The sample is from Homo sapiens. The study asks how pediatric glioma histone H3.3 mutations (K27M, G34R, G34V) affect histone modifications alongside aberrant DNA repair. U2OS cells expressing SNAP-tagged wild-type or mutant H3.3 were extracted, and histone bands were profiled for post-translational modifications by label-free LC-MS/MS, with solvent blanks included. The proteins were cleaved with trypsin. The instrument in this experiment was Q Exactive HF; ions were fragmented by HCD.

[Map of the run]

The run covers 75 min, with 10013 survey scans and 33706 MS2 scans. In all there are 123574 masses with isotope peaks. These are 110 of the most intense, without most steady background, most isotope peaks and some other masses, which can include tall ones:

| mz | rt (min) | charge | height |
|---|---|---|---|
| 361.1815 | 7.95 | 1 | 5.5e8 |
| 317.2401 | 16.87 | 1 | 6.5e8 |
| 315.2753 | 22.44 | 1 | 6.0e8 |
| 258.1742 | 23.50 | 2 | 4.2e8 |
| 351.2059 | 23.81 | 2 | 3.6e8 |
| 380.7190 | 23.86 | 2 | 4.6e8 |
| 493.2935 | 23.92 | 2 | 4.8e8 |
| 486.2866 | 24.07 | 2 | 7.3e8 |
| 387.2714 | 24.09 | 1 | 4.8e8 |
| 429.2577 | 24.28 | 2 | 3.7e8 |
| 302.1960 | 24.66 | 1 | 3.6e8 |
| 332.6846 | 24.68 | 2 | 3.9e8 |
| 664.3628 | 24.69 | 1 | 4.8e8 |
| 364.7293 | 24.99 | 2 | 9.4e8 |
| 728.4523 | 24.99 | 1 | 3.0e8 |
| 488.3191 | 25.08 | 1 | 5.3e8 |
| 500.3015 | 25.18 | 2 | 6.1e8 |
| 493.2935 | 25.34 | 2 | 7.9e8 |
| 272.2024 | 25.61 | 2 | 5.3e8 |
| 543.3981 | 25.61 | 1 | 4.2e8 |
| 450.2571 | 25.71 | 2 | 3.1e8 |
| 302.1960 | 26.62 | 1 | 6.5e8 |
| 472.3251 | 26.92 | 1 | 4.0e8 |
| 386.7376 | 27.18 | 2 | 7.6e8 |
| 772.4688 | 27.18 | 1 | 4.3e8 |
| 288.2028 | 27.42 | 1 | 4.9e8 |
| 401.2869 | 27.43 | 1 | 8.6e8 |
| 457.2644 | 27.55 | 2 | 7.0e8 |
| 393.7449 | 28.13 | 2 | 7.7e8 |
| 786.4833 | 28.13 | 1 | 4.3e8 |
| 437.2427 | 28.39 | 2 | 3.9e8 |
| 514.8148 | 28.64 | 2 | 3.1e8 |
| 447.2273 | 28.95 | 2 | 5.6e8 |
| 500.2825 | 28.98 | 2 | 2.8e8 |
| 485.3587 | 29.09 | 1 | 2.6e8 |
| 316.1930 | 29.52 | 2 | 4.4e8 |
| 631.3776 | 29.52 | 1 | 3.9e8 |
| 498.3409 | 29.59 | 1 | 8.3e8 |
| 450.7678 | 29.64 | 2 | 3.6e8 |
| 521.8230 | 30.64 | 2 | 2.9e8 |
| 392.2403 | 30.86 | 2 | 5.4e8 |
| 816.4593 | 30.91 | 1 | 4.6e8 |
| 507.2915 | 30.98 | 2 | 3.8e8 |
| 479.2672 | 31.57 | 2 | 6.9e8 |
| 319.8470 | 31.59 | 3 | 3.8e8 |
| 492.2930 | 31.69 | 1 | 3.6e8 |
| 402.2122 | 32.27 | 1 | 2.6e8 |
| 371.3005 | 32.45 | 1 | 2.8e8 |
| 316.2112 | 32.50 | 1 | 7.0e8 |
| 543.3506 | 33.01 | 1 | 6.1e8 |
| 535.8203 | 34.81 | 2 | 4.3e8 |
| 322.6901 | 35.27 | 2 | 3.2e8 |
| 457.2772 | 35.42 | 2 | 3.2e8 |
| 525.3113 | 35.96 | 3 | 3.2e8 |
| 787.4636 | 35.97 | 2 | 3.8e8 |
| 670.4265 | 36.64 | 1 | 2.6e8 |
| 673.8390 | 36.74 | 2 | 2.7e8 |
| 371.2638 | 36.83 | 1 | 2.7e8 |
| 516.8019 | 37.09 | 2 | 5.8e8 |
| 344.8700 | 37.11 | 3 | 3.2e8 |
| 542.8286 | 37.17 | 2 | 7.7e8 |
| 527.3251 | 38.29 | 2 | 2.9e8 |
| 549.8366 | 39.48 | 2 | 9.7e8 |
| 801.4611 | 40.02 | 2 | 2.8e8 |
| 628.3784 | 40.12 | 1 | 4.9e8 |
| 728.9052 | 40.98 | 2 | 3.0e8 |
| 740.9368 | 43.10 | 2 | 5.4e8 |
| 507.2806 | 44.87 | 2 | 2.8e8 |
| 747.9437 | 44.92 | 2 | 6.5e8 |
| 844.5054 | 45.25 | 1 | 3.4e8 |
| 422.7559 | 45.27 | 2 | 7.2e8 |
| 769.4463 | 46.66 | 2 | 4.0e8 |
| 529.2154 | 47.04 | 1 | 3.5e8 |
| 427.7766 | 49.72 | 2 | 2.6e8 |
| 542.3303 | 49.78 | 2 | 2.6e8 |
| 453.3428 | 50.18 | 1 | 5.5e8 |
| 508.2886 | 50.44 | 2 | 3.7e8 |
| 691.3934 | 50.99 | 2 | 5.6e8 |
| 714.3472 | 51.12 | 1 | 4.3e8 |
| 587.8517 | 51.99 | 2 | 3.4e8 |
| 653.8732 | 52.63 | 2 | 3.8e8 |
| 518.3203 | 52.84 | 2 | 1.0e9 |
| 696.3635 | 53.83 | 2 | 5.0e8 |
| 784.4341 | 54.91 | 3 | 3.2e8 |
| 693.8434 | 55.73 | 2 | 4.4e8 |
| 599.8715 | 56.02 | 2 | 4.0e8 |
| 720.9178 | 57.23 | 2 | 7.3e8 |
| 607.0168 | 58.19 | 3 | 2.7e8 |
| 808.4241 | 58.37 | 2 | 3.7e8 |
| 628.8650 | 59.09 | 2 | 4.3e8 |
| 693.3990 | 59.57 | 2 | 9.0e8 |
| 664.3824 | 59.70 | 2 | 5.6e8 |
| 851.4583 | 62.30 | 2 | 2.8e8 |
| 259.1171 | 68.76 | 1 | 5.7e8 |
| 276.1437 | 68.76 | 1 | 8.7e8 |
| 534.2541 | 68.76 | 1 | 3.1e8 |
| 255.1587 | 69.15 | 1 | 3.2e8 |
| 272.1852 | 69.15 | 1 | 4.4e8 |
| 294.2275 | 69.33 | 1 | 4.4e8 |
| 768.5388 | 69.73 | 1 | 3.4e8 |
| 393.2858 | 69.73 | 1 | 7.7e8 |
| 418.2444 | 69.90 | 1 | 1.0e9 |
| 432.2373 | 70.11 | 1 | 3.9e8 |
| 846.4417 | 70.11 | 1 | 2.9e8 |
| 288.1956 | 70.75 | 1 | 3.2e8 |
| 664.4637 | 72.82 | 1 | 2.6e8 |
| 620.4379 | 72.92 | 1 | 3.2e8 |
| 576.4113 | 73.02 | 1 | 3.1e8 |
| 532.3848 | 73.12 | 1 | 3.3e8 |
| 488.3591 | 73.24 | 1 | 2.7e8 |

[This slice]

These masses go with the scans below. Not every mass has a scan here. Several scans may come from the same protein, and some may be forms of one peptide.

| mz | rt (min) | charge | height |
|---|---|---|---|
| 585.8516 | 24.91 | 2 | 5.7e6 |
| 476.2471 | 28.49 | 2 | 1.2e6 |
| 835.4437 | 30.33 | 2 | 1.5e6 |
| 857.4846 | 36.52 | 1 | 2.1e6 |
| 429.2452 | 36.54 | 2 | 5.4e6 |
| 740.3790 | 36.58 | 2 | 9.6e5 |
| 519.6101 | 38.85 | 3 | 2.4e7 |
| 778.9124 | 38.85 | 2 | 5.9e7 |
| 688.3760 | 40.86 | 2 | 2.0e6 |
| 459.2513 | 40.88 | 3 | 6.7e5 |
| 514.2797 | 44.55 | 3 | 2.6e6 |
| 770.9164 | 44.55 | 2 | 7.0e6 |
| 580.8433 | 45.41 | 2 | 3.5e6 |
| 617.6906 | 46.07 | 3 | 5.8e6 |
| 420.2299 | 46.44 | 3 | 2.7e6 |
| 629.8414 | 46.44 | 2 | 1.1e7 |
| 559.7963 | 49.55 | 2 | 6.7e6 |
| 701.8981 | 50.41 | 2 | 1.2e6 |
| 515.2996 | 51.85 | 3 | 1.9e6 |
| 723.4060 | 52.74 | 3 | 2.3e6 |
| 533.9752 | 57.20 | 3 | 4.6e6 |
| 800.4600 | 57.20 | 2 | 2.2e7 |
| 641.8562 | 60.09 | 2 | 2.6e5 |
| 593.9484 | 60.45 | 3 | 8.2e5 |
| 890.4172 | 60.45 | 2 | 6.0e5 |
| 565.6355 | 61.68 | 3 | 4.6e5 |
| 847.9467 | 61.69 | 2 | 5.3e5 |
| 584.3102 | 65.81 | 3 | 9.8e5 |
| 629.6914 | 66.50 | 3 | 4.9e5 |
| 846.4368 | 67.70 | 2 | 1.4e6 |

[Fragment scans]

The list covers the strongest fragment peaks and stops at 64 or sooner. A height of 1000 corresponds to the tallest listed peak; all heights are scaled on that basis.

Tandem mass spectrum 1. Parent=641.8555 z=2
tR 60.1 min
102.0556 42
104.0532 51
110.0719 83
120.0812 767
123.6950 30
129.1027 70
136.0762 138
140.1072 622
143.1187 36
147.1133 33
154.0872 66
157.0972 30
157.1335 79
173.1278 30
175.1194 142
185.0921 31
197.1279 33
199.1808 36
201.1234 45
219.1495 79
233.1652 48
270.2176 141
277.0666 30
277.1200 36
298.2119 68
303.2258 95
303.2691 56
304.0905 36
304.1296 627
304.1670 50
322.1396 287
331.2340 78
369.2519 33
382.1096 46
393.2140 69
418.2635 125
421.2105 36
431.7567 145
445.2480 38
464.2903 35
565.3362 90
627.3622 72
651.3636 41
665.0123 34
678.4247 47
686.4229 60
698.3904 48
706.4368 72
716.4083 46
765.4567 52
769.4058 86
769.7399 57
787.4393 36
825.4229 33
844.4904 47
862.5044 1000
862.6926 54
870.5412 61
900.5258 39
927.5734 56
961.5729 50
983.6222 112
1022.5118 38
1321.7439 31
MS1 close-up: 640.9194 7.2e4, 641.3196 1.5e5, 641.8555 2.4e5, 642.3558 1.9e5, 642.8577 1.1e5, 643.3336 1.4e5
Call: SSFVPSLFSK[Propionyl]K
Assignment confidence: 0.90
From: Caspase-7 (CASP7, P55210)
Matched peaks: 147.1133 y1; 331.2340 y2; 418.2635 y3; 565.3362 y4; 678.4247 y5; 765.4567 y6; 862.5044 y7; 431.7567 y7^2+; 961.5729 y8; 322.1396 b3; 421.2105 b4; 129.1027 y1-H2O; 844.4904 y7-H2O; 304.1296 b3-H2O; 393.2140 a4; 157.0972 int(PS-CO); 173.1278 int(SL-CO); 185.0921 int(PS); 197.1279 int(VP); 201.1234 int(SL); 445.2480 int(PSLF); 120.0812 immonium F

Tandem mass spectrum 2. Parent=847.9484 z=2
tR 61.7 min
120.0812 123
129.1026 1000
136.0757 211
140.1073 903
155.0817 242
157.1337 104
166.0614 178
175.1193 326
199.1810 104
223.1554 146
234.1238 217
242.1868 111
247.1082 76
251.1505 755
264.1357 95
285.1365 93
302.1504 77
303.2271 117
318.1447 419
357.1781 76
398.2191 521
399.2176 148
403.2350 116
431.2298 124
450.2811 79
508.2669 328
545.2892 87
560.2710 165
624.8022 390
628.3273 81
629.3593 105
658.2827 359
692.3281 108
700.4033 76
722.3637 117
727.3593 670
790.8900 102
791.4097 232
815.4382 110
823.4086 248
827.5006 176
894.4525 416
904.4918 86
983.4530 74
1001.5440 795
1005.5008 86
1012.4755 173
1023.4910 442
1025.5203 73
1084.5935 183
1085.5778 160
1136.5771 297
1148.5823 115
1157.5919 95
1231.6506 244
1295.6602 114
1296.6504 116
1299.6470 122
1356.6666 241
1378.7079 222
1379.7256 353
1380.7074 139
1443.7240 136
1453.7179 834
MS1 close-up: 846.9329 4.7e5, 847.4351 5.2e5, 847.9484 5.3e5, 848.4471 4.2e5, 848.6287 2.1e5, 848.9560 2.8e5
Call: LKPGYLEATVDWFR
Assignment confidence: 0.99
From: Inorganic pyrophosphatase (PPA1, Q15181)
Matched peaks: 175.1193 y1; 508.2669 y3; 722.3637 y5; 823.4086 y6; 894.4525 y7; 1023.4910 y8; 1136.5771 y9; 1299.6470 y10; 1356.6666 y11; 1453.7179 y12; 727.3593 y12^2+; 791.4097 y13^2+; 242.1868 b2; 560.2710 y9-NH3^2+; 318.1447 int(PGY); 431.2298 int(PGYL); 120.0812 immonium F; 136.0757 immonium Y

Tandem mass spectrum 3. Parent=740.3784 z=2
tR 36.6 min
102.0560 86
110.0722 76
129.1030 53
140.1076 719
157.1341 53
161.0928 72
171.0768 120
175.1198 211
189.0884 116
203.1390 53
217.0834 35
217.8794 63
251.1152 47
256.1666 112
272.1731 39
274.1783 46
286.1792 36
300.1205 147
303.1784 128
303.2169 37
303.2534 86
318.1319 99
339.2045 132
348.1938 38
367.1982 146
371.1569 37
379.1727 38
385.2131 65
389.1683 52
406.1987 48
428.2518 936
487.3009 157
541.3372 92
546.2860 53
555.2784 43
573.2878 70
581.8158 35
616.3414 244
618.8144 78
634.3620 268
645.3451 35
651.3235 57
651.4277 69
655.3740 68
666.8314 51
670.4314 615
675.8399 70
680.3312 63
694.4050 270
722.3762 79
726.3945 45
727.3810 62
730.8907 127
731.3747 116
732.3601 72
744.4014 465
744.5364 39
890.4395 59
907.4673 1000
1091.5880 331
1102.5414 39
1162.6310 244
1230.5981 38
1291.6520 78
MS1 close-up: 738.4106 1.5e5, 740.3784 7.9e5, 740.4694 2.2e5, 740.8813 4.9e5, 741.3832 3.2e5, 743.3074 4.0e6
Call: TSEAK[Propionyl]YQEK[Propionyl]QR
Assignment confidence: 0.90
From: Mitochondrial disaggregase (CLPB, Q9H078)
Matched peaks: 175.1198 y1; 303.1784 y2; 487.3009 y3; 616.3414 y4; 744.4014 y5; 907.4673 y6; 1091.5880 y7; 1162.6310 y8; 581.8158 y8^2+; 189.0884 b2; 318.1319 b3; 389.1683 b4; 573.2878 b5; 726.3945 y5-H2O; 727.3810 y5-NH3; 890.4395 y6-NH3; 171.0768 b2-H2O; 300.1205 b3-H2O; 371.1569 b4-H2O; 555.2784 b5-H2O; 161.0928 a2; 731.3747 parent-H2O^2+; 217.0834 int(SE); 256.1666 int(AK[Propionyl]); 348.1938 int(K[Propionyl]Y); 102.0560 immonium E

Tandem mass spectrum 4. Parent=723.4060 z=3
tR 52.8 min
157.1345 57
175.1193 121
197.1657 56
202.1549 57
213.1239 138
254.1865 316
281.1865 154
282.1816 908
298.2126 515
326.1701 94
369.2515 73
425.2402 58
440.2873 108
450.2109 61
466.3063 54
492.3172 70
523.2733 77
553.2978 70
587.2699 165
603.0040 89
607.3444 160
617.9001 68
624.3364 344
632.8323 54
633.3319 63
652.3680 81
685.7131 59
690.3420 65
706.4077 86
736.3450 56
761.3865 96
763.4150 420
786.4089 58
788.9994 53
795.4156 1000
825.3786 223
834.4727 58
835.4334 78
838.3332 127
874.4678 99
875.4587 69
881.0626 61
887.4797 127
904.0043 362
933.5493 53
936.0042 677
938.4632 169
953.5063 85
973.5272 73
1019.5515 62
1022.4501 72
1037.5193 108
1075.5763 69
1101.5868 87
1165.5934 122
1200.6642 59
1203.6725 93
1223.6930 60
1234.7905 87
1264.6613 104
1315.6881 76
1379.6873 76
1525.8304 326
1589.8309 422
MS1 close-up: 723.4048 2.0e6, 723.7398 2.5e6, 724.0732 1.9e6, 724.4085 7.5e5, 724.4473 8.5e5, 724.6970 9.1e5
Call: LK[Propionyl]PK[Propionyl]PIDVQVITHHM[Oxidation]QR
Assignment confidence: 0.90
From: Actin-related protein 3 (ACTR3, P61158)
Matched peaks: 175.1193 y1; 450.2109 y3; 587.2699 y4; 825.3786 y6; 938.4632 y7; 1165.5934 y9; 1264.6613 y10; 632.8323 y10^2+; 1379.6873 y11; 690.3420 y11^2+; 1589.8309 y13; 795.4156 y13^2+; 887.4797 y14^2+; 936.0042 y15^2+; 624.3364 y15^3+; 685.7131 y16^3+; 298.2126 b2; 523.2733 y4-CH4SO; 761.3865 y6-CH4SO; 874.4678 y7-CH4SO; 973.5272 y8-CH4SO; 1101.5868 y9-CH4SO; 1200.6642 y10-CH4SO; 1315.6881 y11-CH4SO; 1525.8304 y13-CH4SO; 763.4150 y13-CH4SO^2+; 786.4089 y13-H2O^2+; 904.0043 y15-CH4SO^2+; 1019.5515 y16-NH3^2+; 281.1865 b2-NH3; 254.1865 int(K[Propionyl]P-CO); 282.1816 int(K[Propionyl]P); 326.1701 int(PID); 425.2402 int(PIDV); 440.2873 int(VQVI); 466.3063 int(K[Propionyl]PK[Propionyl]); 492.3172 int(PK[Propionyl]PI); 553.2978 int(PIDVQ); 607.3444 int(PK[Propionyl]PID); 652.3680 int(PIDVQV); 633.3319 y10^2+ isotope

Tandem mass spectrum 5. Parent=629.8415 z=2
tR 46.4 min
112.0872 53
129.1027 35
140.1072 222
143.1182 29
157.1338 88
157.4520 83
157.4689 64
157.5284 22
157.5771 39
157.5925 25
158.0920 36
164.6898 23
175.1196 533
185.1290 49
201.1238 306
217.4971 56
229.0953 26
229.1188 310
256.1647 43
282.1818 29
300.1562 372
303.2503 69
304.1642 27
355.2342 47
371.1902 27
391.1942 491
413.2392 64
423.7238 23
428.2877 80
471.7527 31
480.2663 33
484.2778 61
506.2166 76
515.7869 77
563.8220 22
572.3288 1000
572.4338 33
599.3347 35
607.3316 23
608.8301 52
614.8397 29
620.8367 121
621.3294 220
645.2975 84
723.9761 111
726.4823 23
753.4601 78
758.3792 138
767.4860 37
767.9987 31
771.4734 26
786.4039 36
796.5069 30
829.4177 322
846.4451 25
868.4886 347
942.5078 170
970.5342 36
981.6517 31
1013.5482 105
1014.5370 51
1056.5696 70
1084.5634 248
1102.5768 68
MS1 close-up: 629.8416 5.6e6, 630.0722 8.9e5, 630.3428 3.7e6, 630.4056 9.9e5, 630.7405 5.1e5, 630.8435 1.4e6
Call: DLALAIRDSER
Assignment confidence: 0.99
From: Macrophage-capping protein (CAPG, P40121)
Matched peaks: 175.1196 y1; 304.1642 y2; 391.1942 y3; 506.2166 y4; 846.4451 y7; 423.7238 y7^2+; 480.2663 y8^2+; 515.7869 y9^2+; 572.3288 y10^2+; 229.1188 b2; 300.1562 b3; 413.2392 b4; 484.2778 b5; 753.4601 b7; 868.4886 b8; 1084.5634 b10; 158.0920 y1-NH3; 645.2975 y5-NH3; 758.3792 y6-NH3; 829.4177 y7-NH3; 942.5078 y8-NH3; 471.7527 y8-NH3^2+; 1013.5482 y9-NH3; 563.8220 y10-NH3^2+; 201.1238 a2; 1056.5696 a10; 620.8367 parent-H2O^2+; 621.3294 parent-NH3^2+; 157.1338 int(LA-CO); 185.1290 int(LA); 256.1647 int(ALA); 112.0872 immonium R-NH3

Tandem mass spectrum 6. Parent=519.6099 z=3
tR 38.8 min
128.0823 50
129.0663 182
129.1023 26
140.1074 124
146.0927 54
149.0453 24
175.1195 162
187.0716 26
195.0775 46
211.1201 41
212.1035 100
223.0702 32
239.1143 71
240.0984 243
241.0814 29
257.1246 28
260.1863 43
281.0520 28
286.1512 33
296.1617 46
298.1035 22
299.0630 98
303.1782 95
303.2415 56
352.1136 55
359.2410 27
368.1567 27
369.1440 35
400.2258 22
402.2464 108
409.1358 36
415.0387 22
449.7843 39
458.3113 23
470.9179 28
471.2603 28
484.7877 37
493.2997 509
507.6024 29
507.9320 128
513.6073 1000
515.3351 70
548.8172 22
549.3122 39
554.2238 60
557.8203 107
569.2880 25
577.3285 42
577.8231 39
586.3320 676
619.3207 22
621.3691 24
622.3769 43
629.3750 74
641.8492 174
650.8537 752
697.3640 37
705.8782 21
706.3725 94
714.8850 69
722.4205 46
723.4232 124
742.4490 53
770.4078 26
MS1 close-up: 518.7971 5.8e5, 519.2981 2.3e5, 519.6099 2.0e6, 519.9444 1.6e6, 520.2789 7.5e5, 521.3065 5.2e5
Call: QQEGESRLNLVQR
Assignment confidence: 0.99
From: L-lactate dehydrogenase A chain (LDHA, P00338) (or a close relative)
Matched peaks: 175.1195 y1; 303.1782 y2; 402.2464 y3; 515.3351 y4; 629.3750 y5; 449.7843 y7^2+; 493.2997 y8^2+; 557.8203 y9^2+; 586.3320 y10^2+; 650.8537 y11^2+; 714.8850 y12^2+; 257.1246 b2; 286.1512 y2-NH3; 484.7877 y8-NH3^2+; 548.8172 y9-H2O^2+; 549.3122 y9-NH3^2+; 577.3285 y10-H2O^2+; 577.8231 y10-NH3^2+; 641.8492 y11-H2O^2+; 705.8782 y12-H2O^2+; 706.3725 y12-NH3^2+; 239.1143 b2-H2O; 240.0984 b2-NH3; 368.1567 b3-H2O; 369.1440 b3-NH3; 554.2238 b5-H2O; 569.2880 b10-H2O^2+; 513.6073 parent-H2O^3+; 187.0716 int(EG)

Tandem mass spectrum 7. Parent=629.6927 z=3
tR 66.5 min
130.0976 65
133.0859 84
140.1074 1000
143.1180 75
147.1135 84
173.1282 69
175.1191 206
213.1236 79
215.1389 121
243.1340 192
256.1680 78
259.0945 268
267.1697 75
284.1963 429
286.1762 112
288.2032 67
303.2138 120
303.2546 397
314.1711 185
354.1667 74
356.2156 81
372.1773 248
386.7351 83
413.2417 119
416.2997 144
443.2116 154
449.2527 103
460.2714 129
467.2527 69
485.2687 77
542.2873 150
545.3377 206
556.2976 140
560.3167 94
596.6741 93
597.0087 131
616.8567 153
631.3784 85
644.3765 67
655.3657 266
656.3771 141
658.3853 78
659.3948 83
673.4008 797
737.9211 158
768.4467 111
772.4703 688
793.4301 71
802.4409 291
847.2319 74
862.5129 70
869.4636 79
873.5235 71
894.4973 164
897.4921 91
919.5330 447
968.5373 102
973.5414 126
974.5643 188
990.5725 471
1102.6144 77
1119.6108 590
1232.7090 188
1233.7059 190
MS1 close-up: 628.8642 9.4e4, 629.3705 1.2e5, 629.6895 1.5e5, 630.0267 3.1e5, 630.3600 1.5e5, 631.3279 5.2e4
Call: VK[Propionyl]EEIIEAFVQELRK
Assignment confidence: 0.90
From: Vasodilator-stimulated phosphoprotein (VASP, P50552)
Matched peaks: 147.1135 y1; 303.2138 y2; 416.2997 y3; 545.3377 y4; 673.4008 y5; 772.4703 y6; 386.7351 y6^2+; 919.5330 y7; 460.2714 y7^2+; 990.5725 y8; 1119.6108 y9; 560.3167 y9^2+; 1232.7090 y10; 616.8567 y10^2+; 737.9211 y12^2+; 802.4409 y13^2+; 894.4973 y14^2+; 596.6741 y14^3+; 284.1963 b2; 413.2417 b3; 542.2873 b4; 655.3657 b5; 768.4467 b6; 897.4921 b7; 449.2527 b7^2+; 968.5373 b8; 656.3771 y5-NH3; 973.5414 y8-NH3; 793.4301 y13-H2O^2+; 267.1697 b2-NH3; 215.1389 int(EI-CO); 243.1340 int(EI); 259.0945 int(EE); 286.1762 int(K[Propionyl]E-CO); 314.1711 int(K[Propionyl]E); 354.1667 int(EEI-H2O); 372.1773 int(EEI); 443.2116 int(K[Propionyl]EE); 556.2976 int(K[Propionyl]EEI); 597.0087 y14^3+ isotope; 1233.7059 y10 isotope

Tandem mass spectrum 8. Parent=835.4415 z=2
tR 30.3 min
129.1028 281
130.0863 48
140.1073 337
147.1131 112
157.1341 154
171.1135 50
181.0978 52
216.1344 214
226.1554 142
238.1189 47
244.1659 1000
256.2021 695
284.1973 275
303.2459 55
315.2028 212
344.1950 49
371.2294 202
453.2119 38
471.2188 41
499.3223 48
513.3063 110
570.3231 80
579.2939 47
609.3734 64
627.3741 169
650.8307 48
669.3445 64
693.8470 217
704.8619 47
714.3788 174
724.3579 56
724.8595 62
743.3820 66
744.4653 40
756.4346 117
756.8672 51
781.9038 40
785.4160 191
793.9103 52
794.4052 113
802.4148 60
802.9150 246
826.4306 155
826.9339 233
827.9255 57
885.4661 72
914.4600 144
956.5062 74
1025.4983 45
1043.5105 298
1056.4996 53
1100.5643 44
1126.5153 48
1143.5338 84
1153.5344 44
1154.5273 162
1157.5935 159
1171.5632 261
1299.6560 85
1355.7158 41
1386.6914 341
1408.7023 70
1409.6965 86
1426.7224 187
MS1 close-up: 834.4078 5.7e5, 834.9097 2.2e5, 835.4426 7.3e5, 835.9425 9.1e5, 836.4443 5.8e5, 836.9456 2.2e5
Call: K[Propionyl]VSKQEEASGGPTAPK
Assignment confidence: 0.50
Other candidates: [Propionyl]-KVSKQEEASGGPTAPK (confidence 0.40)
From: Vasodilator-stimulated phosphoprotein (VASP, P50552)
Matched peaks for the first candidate: 147.1131 y1; 244.1659 y2; 315.2028 y3; 513.3063 y5; 570.3231 y6; 714.3788 y8; 785.4160 y9; 914.4600 y10; 1043.5105 y11; 1171.5632 y12; 1299.6560 y13; 1386.6914 y14; 693.8470 y14^2+; 743.3820 y15^2+; 284.1973 b2; 371.2294 b3; 499.3223 b4; 885.4661 b7; 956.5062 b8; 1100.5643 b10; 579.2939 b11^2+; 1426.7224 b14; 129.1028 y1-H2O; 130.0863 y1-NH3; 226.1554 y2-H2O; 1025.4983 y11-H2O; 1154.5273 y12-NH3; 609.3734 b5-H2O; 669.3445 b13-H2O^2+; 1408.7023 b14-H2O; 1409.6965 b14-NH3; 704.8619 b14-H2O^2+; 157.1341 a1; 256.2021 a2; 826.4306 parent-H2O^2+; 826.9339 parent-NH3^2+; 216.1344 int(SK); 344.1950 int(SKQ)

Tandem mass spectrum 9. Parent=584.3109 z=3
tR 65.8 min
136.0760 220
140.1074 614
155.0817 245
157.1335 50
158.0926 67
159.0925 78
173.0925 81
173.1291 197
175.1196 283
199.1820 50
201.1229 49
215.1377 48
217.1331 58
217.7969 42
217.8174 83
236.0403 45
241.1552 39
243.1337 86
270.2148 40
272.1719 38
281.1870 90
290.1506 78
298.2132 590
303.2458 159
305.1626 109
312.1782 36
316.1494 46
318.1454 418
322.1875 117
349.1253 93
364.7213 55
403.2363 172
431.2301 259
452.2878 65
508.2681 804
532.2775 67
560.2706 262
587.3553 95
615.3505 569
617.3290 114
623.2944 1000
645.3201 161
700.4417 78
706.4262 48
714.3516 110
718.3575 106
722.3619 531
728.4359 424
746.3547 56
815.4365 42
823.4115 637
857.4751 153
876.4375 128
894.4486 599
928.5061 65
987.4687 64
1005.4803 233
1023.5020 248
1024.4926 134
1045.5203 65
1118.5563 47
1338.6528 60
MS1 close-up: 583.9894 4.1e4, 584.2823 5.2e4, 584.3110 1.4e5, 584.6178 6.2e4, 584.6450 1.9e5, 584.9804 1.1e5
Compared with scan 2, this peptide measures about 56.03 Da heavier. The peaks in common include scan 2's y1, y3, y5, y6 and y7. Shifted by that mass: scan 2's b2 to 298.2132.
Call: LK[Propionyl]PGYLEATVDWFR
Assignment confidence: 0.55
From: Inorganic pyrophosphatase (PPA1, Q15181), if the peptide is right
Matched peaks: 175.1196 y1; 322.1875 y2; 508.2681 y3; 623.2944 y4; 722.3619 y5; 823.4115 y6; 894.4486 y7; 298.2132 b2; 452.2878 b4; 615.3505 b5; 728.4359 b6; 364.7213 b6^2+; 857.4751 b7; 158.0926 y1-NH3; 305.1626 y2-NH3; 876.4375 y7-H2O; 1005.4803 y8-H2O; 1118.5563 y9-H2O; 1338.6528 y11-H2O; 718.3575 y12-H2O^2+; 281.1870 b2-NH3; 270.2148 a2; 587.3553 a5; 700.4417 a6; 155.0817 int(PG); 173.0925 int(AT); 173.1291 int(TV-CO); 201.1229 int(TV); 215.1377 int(LE-CO); 243.1337 int(LE); 316.1494 int(TVD); 318.1454 int(PGY); 431.2301 int(PGYL); 560.2706 int(PGYLE); 136.0760 immonium Y; 159.0925 immonium W

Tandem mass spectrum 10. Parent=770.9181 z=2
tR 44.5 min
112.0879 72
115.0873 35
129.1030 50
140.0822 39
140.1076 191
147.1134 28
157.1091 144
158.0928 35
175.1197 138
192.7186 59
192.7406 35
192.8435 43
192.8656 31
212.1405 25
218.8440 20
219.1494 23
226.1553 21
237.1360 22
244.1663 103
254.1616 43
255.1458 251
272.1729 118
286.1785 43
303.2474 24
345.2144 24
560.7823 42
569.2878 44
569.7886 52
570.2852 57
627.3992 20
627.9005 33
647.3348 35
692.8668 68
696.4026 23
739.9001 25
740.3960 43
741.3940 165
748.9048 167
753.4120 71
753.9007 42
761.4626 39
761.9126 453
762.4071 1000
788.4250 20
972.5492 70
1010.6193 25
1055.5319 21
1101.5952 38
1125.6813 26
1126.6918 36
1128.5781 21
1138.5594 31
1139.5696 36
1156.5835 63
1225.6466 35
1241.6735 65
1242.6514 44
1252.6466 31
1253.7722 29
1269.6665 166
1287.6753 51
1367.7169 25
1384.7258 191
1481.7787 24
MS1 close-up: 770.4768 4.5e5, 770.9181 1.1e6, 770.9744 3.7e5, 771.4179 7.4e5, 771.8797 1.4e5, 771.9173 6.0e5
Call: RPWEK[Propionyl]NSTTLPR
Assignment confidence: 0.90
From: Vasodilator-stimulated phosphoprotein (VASP, P50552)
Matched peaks: 175.1197 y1; 272.1729 y2; 788.4250 y7; 972.5492 y8; 1101.5952 y9; 1287.6753 y10; 1384.7258 y11; 692.8668 y11^2+; 254.1616 b2; 569.2878 b4; 753.4120 b5; 1055.5319 b8; 1156.5835 b9; 1269.6665 b10; 157.1091 y1-H2O; 158.0928 y1-NH3; 255.1458 y2-NH3; 1367.7169 y11-NH3; 237.1360 b2-NH3; 1138.5594 b9-H2O; 569.7886 b9-H2O^2+; 570.2852 b9-NH3^2+; 1252.6466 b10-NH3; 1128.5781 a9; 1241.6735 a10; 761.9126 parent-H2O^2+; 762.4071 parent-NH3^2+; 112.0879 immonium R-NH3; 1139.5696 b9-H2O isotope

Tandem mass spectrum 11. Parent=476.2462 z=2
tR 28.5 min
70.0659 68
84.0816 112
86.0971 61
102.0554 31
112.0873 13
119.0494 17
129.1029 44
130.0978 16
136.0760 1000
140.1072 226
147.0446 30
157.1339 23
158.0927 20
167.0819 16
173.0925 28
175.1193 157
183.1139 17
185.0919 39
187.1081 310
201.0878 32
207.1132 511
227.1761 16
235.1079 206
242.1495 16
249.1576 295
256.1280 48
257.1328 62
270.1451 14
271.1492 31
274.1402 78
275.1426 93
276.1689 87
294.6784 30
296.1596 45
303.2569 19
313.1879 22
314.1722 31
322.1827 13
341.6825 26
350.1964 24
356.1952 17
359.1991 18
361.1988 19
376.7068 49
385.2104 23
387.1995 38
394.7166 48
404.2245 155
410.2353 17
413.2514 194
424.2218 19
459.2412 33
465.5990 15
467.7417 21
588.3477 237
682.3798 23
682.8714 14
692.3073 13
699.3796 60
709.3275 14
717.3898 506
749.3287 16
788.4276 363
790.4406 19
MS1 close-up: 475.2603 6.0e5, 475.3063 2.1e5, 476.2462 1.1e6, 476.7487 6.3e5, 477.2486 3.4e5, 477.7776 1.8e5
Call: YAEK[Propionyl]QTR
Assignment confidence: 0.90
From: Calponin-3 (CNN3, Q15417)
Matched peaks: 175.1193 y1; 276.1689 y2; 404.2245 y3; 588.3477 y4; 294.6784 y4^2+; 717.3898 y5; 359.1991 y5^2+; 788.4276 y6; 394.7166 y6^2+; 235.1079 b2; 158.0927 y1-NH3; 387.1995 y3-NH3; 699.3796 y5-H2O; 350.1964 y5-H2O^2+; 207.1132 a2; 173.0925 int(AE-CO); 201.0878 int(AE); 296.1596 int(EK[Propionyl]-H2O); 313.1879 int(K[Propionyl]Q); 314.1722 int(EK[Propionyl]); 385.2104 int(AEK[Propionyl]); 102.0554 immonium E; 112.0873 immonium R-NH3; 136.0760 immonium Y

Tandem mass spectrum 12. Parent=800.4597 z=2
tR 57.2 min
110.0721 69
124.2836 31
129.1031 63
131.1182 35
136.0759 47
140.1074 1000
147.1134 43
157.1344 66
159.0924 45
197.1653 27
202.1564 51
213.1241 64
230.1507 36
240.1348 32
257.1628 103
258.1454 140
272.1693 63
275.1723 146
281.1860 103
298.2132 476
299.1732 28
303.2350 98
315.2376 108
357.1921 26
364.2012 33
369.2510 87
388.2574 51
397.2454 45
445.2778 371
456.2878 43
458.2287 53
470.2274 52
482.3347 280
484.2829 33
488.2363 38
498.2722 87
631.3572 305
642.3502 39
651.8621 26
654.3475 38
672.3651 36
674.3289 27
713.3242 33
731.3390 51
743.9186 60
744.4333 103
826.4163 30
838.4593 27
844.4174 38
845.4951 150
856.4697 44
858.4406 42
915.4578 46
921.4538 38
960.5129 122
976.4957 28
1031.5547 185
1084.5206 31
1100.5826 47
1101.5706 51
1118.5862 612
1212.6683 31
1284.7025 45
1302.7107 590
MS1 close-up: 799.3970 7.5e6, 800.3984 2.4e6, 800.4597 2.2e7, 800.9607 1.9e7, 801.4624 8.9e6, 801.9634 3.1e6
Call: LK[Propionyl]K[Propionyl]SADTLWGIQK
Assignment confidence: 0.90
From: L-lactate dehydrogenase A chain (LDHA, P00338)
Matched peaks: 147.1134 y1; 275.1723 y2; 388.2574 y3; 445.2778 y4; 631.3572 y5; 845.4951 y7; 960.5129 y8; 1031.5547 y9; 1118.5862 y10; 1302.7107 y11; 651.8621 y11^2+; 743.9186 y12^2+; 298.2132 b2; 482.3347 b3; 1212.6683 b10; 129.1031 y1-H2O; 257.1628 y2-H2O; 258.1454 y2-NH3; 1100.5826 y10-H2O; 1101.5706 y10-NH3; 1284.7025 y11-H2O; 281.1860 b2-NH3; 299.1732 int(GIQ); 357.1921 int(LWG); 369.2510 int(K[Propionyl]K[Propionyl]); 458.2287 int(K[Propionyl]SAD); 159.0924 immonium W

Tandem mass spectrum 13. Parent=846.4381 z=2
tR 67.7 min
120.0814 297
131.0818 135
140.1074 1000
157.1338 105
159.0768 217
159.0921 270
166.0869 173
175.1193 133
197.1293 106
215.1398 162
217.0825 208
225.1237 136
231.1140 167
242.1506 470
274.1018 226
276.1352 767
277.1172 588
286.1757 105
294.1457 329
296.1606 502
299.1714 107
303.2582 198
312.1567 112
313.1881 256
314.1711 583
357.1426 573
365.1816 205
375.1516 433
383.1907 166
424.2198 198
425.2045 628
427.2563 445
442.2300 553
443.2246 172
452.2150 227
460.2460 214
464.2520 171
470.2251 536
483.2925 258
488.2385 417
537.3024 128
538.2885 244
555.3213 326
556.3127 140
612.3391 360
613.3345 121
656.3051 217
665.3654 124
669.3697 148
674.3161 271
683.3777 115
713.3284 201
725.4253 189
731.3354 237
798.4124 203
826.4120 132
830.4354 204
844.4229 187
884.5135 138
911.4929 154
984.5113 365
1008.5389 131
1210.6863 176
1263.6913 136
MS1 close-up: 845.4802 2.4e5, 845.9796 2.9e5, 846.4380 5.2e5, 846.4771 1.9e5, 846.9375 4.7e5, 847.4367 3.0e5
Call: SADTLWGIQK[Propionyl]ELQF
Assignment confidence: 0.90
From: L-lactate dehydrogenase A chain (LDHA, P00338)
Matched peaks: 166.0869 y1; 294.1457 y2; 159.0768 b2; 274.1018 b3; 375.1516 b4; 488.2385 b5; 674.3161 b6; 731.3354 b7; 844.4229 b8; 276.1352 y2-H2O; 277.1172 y2-NH3; 830.4354 y6-H2O; 357.1426 b4-H2O; 470.2251 b5-H2O; 656.3051 b6-H2O; 713.3284 b7-H2O; 826.4120 b8-H2O; 131.0818 a2; 299.1714 int(GIQ); 424.2198 int(QK[Propionyl]E-H2O); 427.2563 int(K[Propionyl]EL); 442.2300 int(QK[Propionyl]E); 483.2925 int(GIQK[Propionyl]); 120.0814 immonium F; 159.0921 immonium W

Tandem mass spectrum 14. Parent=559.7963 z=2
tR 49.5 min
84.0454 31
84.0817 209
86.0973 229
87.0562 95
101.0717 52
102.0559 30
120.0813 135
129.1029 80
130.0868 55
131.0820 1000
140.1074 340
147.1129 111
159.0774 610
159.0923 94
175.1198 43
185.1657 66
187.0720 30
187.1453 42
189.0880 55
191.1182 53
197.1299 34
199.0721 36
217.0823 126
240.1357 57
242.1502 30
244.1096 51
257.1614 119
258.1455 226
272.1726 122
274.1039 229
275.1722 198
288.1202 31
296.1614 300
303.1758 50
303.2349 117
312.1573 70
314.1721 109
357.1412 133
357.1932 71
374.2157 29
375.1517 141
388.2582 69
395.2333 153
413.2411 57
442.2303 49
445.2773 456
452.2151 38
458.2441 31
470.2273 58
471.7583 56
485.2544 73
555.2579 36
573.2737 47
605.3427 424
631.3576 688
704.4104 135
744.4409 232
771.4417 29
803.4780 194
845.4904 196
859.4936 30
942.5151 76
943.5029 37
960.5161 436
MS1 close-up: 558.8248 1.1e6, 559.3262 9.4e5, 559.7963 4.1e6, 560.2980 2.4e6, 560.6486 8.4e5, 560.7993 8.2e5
Relative to scan 12, this peptide measures about 481.33 Da lighter. Shared peaks include that scan's y1, y2, y3, y4, y5, y7 and y8.
Call: SADTLWGIQK
Assignment confidence: 0.99
From: L-lactate dehydrogenase A chain (LDHA, P00338)
Matched peaks: 147.1129 y1; 275.1722 y2; 388.2582 y3; 445.2773 y4; 631.3576 y5; 744.4409 y6; 845.4904 y7; 960.5161 y8; 159.0774 b2; 274.1039 b3; 375.1517 b4; 129.1029 y1-H2O; 130.0868 y1-NH3; 257.1614 y2-H2O; 258.1455 y2-NH3; 471.7583 y8-H2O^2+; 357.1412 b4-H2O; 470.2273 b5-H2O; 131.0820 a2; 187.0720 int(AD); 189.0880 int(DT-CO); 199.0721 int(DT-H2O); 217.0823 int(DT); 242.1502 int(IQ); 244.1096 int(WG); 288.1202 int(ADT); 357.1932 int(LWG); 458.2441 int(TLWG); 485.2544 int(WGIQ); 84.0454 immonium Q-NH3; 84.0817 immonium K-NH3; 86.0973 immonium L/I; 101.0717 immonium Q; 159.0923 immonium W

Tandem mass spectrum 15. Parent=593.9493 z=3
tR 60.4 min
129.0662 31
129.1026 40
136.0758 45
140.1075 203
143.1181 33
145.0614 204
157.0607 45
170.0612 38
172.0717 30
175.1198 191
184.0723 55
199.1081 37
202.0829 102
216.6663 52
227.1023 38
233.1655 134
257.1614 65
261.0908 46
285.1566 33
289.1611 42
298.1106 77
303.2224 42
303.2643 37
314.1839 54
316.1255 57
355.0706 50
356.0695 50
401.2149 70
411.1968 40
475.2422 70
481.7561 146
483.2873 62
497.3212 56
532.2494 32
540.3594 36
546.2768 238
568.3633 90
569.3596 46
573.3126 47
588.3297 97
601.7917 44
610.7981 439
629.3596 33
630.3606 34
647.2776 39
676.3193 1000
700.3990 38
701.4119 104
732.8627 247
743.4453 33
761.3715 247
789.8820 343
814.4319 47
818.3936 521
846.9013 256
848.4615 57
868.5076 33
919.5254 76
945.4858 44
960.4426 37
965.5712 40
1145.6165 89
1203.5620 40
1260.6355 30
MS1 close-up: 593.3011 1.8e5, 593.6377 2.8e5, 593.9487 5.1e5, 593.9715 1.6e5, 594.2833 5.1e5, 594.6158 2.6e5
Call: SGGGGLMEEMNAMLARR
Assignment confidence: 0.99
From: Vasodilator-stimulated phosphoprotein (VASP, P50552)
Matched peaks: 175.1198 y1; 481.7561 y8^2+; 546.2768 y9^2+; 610.7981 y10^2+; 676.3193 y11^2+; 732.8627 y12^2+; 761.3715 y13^2+; 789.8820 y14^2+; 818.3936 y15^2+; 846.9013 y16^2+; 145.0614 b2; 202.0829 b3; 316.1255 b5; 629.3596 y5-NH3; 700.3990 y6-NH3; 814.4319 y7-NH3; 945.4858 y8-NH3; 1203.5620 y10-NH3; 601.7917 y10-H2O^2+; 184.0723 b3-H2O; 411.1968 b6-H2O; 172.0717 int(GGG); 261.0908 int(ME); 285.1566 int(GGGL)

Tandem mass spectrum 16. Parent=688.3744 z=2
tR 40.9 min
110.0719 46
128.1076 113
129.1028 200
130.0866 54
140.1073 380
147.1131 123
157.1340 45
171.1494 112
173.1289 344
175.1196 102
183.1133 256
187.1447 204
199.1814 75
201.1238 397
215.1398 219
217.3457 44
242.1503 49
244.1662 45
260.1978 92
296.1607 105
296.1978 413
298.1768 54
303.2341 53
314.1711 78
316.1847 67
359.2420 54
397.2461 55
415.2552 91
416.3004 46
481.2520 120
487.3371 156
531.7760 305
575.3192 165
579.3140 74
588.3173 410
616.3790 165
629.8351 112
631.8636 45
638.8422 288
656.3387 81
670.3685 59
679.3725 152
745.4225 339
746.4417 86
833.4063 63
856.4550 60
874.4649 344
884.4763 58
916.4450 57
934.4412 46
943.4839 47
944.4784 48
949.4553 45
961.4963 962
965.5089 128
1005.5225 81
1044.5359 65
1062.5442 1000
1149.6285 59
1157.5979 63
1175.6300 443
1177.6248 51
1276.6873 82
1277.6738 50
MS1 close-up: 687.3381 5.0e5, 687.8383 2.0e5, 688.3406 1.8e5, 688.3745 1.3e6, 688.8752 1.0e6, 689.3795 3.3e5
Call: VTLTSEEEARLK
Assignment confidence: 0.99
From: L-lactate dehydrogenase A chain (LDHA, P00338)
Matched peaks: 147.1131 y1; 260.1978 y2; 416.3004 y3; 487.3371 y4; 616.3790 y5; 745.4225 y6; 874.4649 y7; 961.4963 y8; 481.2520 y8^2+; 1062.5442 y9; 531.7760 y9^2+; 1175.6300 y10; 588.3173 y10^2+; 1276.6873 y11; 638.8422 y11^2+; 201.1238 b2; 415.2552 b4; 129.1028 y1-H2O; 130.0866 y1-NH3; 856.4550 y7-H2O; 943.4839 y8-H2O; 944.4784 y8-NH3; 1044.5359 y9-H2O; 579.3140 y10-H2O^2+; 629.8351 y11-H2O^2+; 183.1133 b2-H2O; 296.1978 b3-H2O; 397.2461 b4-H2O; 173.1289 a2; 679.3725 parent-H2O^2+; 187.1447 int(TL-CO); 215.1398 int(TL); 298.1768 int(TLT-H2O); 316.1847 int(TLT)

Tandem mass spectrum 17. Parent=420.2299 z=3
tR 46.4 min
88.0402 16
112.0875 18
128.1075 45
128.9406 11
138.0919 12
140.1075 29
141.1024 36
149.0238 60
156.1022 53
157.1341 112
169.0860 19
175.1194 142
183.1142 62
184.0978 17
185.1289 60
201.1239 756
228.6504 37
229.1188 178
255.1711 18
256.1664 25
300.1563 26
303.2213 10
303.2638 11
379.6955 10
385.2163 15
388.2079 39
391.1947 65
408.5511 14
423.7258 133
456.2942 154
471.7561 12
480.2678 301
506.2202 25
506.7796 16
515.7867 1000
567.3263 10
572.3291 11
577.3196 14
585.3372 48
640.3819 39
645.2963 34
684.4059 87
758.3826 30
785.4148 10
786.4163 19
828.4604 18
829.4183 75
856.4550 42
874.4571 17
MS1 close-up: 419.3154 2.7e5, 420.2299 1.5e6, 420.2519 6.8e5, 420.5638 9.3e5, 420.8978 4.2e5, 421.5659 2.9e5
Same neutral mass as scan 5, in a different charge state and at about the same time. Shared peaks include scan 5's b3, y1, y3, y4, y7^2+, y8^2+, y9^2+ and y10^2+.
Call: DLALAIRDSER
Assignment confidence: 0.99
From: Macrophage-capping protein (CAPG, P40121)
Matched peaks: 175.1194 y1; 391.1947 y3; 506.2202 y4; 388.2079 y6^2+; 423.7258 y7^2+; 480.2678 y8^2+; 515.7867 y9^2+; 572.3291 y10^2+; 229.1188 b2; 300.1563 b3; 645.2963 y5-NH3; 758.3826 y6-NH3; 379.6955 y6-NH3^2+; 829.4183 y7-NH3; 471.7561 y8-NH3^2+; 506.7796 y9-H2O^2+; 88.0402 a1; 201.1239 a2; 157.1341 int(LA-CO); 185.1289 int(LA); 256.1664 int(ALA); 112.0875 immonium R-NH3

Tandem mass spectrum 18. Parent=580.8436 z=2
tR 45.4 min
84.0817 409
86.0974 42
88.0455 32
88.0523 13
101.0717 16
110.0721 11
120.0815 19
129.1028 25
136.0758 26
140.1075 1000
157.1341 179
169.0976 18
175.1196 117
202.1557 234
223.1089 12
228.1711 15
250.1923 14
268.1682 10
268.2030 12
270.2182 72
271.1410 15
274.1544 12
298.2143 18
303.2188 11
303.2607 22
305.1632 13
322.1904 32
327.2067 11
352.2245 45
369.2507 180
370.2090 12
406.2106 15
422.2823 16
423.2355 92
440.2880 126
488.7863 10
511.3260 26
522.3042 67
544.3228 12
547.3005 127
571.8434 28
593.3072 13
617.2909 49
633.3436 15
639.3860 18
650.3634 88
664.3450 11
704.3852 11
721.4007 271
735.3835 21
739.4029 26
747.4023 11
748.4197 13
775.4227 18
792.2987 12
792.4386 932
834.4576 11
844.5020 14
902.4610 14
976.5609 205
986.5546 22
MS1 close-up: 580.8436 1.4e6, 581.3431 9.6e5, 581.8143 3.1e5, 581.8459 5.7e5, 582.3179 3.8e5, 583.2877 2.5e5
Call: K[Propionyl]K[Propionyl]AAQVTFR
Assignment confidence: 0.85
From: Coiled-coil domain-containing protein 137 (CCDC137, Q6PK04)
Matched peaks: 175.1196 y1; 322.1904 y2; 423.2355 y3; 522.3042 y4; 650.3634 y5; 721.4007 y6; 792.4386 y7; 976.5609 y8; 488.7863 y8^2+; 369.2507 b2; 440.2880 b3; 511.3260 b4; 639.3860 b5; 305.1632 y2-NH3; 406.2106 y3-NH3; 633.3436 y5-NH3; 352.2245 b2-NH3; 157.1341 a1; 571.8434 parent-H2O^2+; 271.1410 int(AAQ); 370.2090 int(AAQV); 101.0717 immonium Q; 120.0815 immonium F

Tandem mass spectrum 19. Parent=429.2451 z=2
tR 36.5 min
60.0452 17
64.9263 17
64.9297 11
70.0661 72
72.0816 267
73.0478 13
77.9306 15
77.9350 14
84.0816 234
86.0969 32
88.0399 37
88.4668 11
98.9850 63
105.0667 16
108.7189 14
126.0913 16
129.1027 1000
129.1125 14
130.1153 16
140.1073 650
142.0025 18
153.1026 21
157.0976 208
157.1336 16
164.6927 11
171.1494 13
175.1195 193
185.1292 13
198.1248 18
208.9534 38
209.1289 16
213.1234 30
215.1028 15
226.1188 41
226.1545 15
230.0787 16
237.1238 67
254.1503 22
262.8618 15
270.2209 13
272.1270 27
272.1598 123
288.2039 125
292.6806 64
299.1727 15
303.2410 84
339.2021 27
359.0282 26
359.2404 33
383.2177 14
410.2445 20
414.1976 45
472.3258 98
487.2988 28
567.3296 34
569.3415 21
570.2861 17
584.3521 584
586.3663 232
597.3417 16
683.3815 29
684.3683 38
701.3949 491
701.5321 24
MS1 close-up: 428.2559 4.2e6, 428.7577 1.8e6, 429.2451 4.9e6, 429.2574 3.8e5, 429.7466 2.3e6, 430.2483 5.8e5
Call: GVDNK[Propionyl]IR
Assignment confidence: 0.90
From: Branched-chain-amino-acid aminotransferase, cytosolic (BCAT1, P54687)
Matched peaks: 175.1195 y1; 288.2039 y2; 472.3258 y3; 586.3663 y4; 701.3949 y5; 157.0976 b2; 272.1270 b3; 570.2861 b5; 683.3815 b6; 569.3415 y4-NH3; 684.3683 y5-NH3; 129.1027 a2; 215.1028 int(VD); 230.0787 int(DN); 299.1727 int(NK[Propionyl]); 414.1976 int(DNK[Propionyl]); 72.0816 immonium V; 86.0969 immonium L/I; 88.0399 immonium D; 129.1125 immonium R

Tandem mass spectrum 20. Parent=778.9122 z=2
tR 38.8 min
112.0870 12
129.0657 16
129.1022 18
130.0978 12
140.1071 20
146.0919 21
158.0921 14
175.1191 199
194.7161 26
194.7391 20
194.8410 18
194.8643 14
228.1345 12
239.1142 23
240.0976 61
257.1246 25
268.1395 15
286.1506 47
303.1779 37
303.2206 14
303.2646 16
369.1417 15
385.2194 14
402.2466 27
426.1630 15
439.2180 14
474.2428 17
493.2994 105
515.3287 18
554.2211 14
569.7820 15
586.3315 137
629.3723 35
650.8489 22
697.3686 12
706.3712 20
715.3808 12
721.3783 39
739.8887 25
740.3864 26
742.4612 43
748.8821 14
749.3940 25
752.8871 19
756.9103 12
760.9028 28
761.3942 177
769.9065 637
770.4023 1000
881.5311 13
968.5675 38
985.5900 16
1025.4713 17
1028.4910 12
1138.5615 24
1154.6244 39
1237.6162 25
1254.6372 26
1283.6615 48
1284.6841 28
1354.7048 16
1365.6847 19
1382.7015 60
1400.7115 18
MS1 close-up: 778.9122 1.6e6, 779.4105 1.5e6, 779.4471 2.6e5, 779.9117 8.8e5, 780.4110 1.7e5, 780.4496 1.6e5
The same neutral mass as scan 6, in a different charge state and at about the same time. Recurring here: that scan's y1, y2, y3, y4, y5, y8^2+, y10^2+ and y11^2+.
Call: QQEGESRLNLVQR
Assignment confidence: 0.99
From: L-lactate dehydrogenase A chain (LDHA, P00338) (or a close relative)
Matched peaks: 175.1191 y1; 303.1779 y2; 402.2466 y3; 515.3287 y4; 629.3723 y5; 742.4612 y6; 985.5900 y8; 493.2994 y8^2+; 586.3315 y10^2+; 650.8489 y11^2+; 257.1246 b2; 1254.6372 b11; 1382.7015 b12; 158.0921 y1-NH3; 286.1506 y2-NH3; 385.2194 y3-NH3; 881.5311 y7-NH3; 968.5675 y8-NH3; 1154.6244 y10-NH3; 1283.6615 y11-NH3; 706.3712 y12-NH3^2+; 239.1142 b2-H2O; 240.0976 b2-NH3; 369.1417 b3-NH3; 426.1630 b4-NH3; 554.2211 b5-H2O; 1025.4713 b9-NH3; 569.7820 b10-NH3^2+; 1237.6162 b11-NH3; 1365.6847 b12-NH3; 1354.7048 a12; 769.9065 parent-H2O^2+; 770.4023 parent-NH3^2+; 228.1345 int(LN); 112.0870 immonium R-NH3

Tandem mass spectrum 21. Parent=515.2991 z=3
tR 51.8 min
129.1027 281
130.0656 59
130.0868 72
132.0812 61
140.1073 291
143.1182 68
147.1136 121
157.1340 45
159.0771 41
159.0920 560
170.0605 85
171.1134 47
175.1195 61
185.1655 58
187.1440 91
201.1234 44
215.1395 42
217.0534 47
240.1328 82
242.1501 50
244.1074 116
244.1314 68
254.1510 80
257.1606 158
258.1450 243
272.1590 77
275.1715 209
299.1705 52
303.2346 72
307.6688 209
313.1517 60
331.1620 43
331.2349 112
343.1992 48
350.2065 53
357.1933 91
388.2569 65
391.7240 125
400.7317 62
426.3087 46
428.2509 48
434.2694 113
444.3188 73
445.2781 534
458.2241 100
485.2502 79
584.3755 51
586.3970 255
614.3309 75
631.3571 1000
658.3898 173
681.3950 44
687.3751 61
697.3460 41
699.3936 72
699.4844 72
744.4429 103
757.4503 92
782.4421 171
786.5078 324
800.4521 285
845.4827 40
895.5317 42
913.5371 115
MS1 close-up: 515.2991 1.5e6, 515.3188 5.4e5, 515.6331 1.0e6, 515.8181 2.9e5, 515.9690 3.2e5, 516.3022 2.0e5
Relative to scan 12, the neutral mass is about 56.03 Da lighter. Shared peaks include scan 12's y1, y2, y3, y4, y5 and y7. Shifted by that mass: that scan's b3 to 426.3087.
Call: LKK[Propionyl]SADTLWGIQK
Assignment confidence: 0.65
Other candidates: LK[Propionyl]KSADTLWGIQK (confidence 0.20)
From: L-lactate dehydrogenase A chain (LDHA, P00338)
Matched peaks for the first candidate: 147.1136 y1; 275.1715 y2; 388.2569 y3; 445.2781 y4; 631.3571 y5; 744.4429 y6; 845.4827 y7; 426.3087 b3; 584.3755 b5; 350.2065 b6^2+; 800.4521 b7; 400.7317 b7^2+; 913.5371 b8; 129.1027 y1-H2O; 130.0868 y1-NH3; 257.1606 y2-H2O; 258.1450 y2-NH3; 428.2509 y4-NH3; 614.3309 y5-NH3; 307.6688 y5-NH3^2+; 681.3950 b6-H2O; 782.4421 b7-H2O; 391.7240 b7-H2O^2+; 895.5317 b8-H2O; 143.1182 int(GI-CO); 159.0771 int(SA); 171.1134 int(GI); 187.1440 int(TL-CO); 215.1395 int(TL); 242.1501 int(IQ); 244.1074 int(WG); 254.1510 int(K[Propionyl]S-H2O); 272.1590 int(K[Propionyl]S); 299.1705 int(GIQ); 343.1992 int(K[Propionyl]SA); 357.1933 int(LWG); 458.2241 int(K[Propionyl]SAD); 485.2502 int(WGIQ); 159.0920 immonium W

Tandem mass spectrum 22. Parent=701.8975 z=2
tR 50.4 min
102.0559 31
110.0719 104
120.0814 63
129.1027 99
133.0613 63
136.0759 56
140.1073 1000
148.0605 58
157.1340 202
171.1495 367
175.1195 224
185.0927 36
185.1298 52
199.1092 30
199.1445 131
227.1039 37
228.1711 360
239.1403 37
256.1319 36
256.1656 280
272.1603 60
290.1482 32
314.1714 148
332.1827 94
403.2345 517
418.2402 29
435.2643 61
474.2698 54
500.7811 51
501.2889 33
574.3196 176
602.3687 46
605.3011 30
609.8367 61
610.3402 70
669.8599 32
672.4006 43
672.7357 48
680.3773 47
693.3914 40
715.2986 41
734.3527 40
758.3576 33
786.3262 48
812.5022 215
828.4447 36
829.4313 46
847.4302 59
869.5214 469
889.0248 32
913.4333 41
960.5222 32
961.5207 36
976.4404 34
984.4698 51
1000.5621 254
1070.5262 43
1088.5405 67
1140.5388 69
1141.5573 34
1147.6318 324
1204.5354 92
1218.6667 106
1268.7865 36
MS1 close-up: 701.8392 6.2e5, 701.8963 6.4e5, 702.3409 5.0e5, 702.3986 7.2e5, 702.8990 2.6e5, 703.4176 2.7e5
Call: no confident match

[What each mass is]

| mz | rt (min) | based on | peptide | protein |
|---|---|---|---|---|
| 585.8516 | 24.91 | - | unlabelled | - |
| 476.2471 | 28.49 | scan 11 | YAEK[Propionyl]QTR | CNN3 |
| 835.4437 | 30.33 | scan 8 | K[Propionyl]VSKQEEASGGPTAPK (site uncertain) | VASP |
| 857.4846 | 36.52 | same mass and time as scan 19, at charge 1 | GVDNK[Propionyl]IR | BCAT1 |
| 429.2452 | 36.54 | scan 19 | GVDNK[Propionyl]IR | BCAT1 |
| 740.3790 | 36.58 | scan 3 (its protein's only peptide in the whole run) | TSEAK[Propionyl]YQEK[Propionyl]QR | CLPB (rests on one peptide) |
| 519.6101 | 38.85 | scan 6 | QQEGESRLNLVQR | LDHA (or a close relative) |
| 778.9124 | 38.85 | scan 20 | QQEGESRLNLVQR | LDHA (or a close relative) |
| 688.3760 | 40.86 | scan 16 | VTLTSEEEARLK | LDHA |
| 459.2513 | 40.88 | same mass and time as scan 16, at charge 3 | VTLTSEEEARLK | LDHA |
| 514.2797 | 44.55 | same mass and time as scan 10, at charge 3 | RPWEK[Propionyl]NSTTLPR | VASP |
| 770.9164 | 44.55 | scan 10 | RPWEK[Propionyl]NSTTLPR | VASP |
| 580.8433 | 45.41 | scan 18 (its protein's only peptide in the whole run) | K[Propionyl]K[Propionyl]AAQVTFR | CCDC137 (rests on one peptide) |
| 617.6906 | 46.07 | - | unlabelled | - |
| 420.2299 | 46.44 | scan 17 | DLALAIRDSER | CAPG |
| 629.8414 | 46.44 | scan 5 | DLALAIRDSER | CAPG |
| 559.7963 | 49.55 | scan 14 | SADTLWGIQK | LDHA |
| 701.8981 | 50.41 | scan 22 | unlabelled | - |
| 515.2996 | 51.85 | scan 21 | LKK[Propionyl]SADTLWGIQK (site uncertain) | LDHA |
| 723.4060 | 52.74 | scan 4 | LK[Propionyl]PK[Propionyl]PIDVQVITHHM[Oxidation]QR | ACTR3 |
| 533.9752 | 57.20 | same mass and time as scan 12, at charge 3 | LK[Propionyl]K[Propionyl]SADTLWGIQK | LDHA |
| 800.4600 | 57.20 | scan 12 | LK[Propionyl]K[Propionyl]SADTLWGIQK | LDHA |
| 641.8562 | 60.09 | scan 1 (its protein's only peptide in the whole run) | SSFVPSLFSK[Propionyl]K | CASP7 (rests on one peptide) |
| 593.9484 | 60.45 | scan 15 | SGGGGLMEEMNAMLARR | VASP |
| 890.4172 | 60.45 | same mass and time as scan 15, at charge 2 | SGGGGLMEEMNAMLARR | VASP |
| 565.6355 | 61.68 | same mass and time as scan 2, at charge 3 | LKPGYLEATVDWFR | PPA1 |
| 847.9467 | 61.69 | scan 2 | LKPGYLEATVDWFR | PPA1 |
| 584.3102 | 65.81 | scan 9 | LK[Propionyl]PGYLEATVDWFR (uncertain) | PPA1, if the peptide is right |
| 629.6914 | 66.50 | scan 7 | VK[Propionyl]EEIIEAFVQELRK | VASP |
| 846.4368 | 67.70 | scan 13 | SADTLWGIQK[Propionyl]ELQF | LDHA |

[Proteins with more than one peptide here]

- Scans 6, 12, 13, 14, 16, 20 and 21: 5 peptides of L-lactate dehydrogenase A chain (LDHA, P00338). These scans cover residues 100-112 and 306-332 of its 332 residues. 1 of the peptides could also come from a close relative.
- Scans 7, 8, 10 and 15: 4 peptides of Vasodilator-stimulated phosphoprotein (VASP, P50552). These scans cover residues 237-252, 258-274, 308-319 and 362-376 of its 380 residues.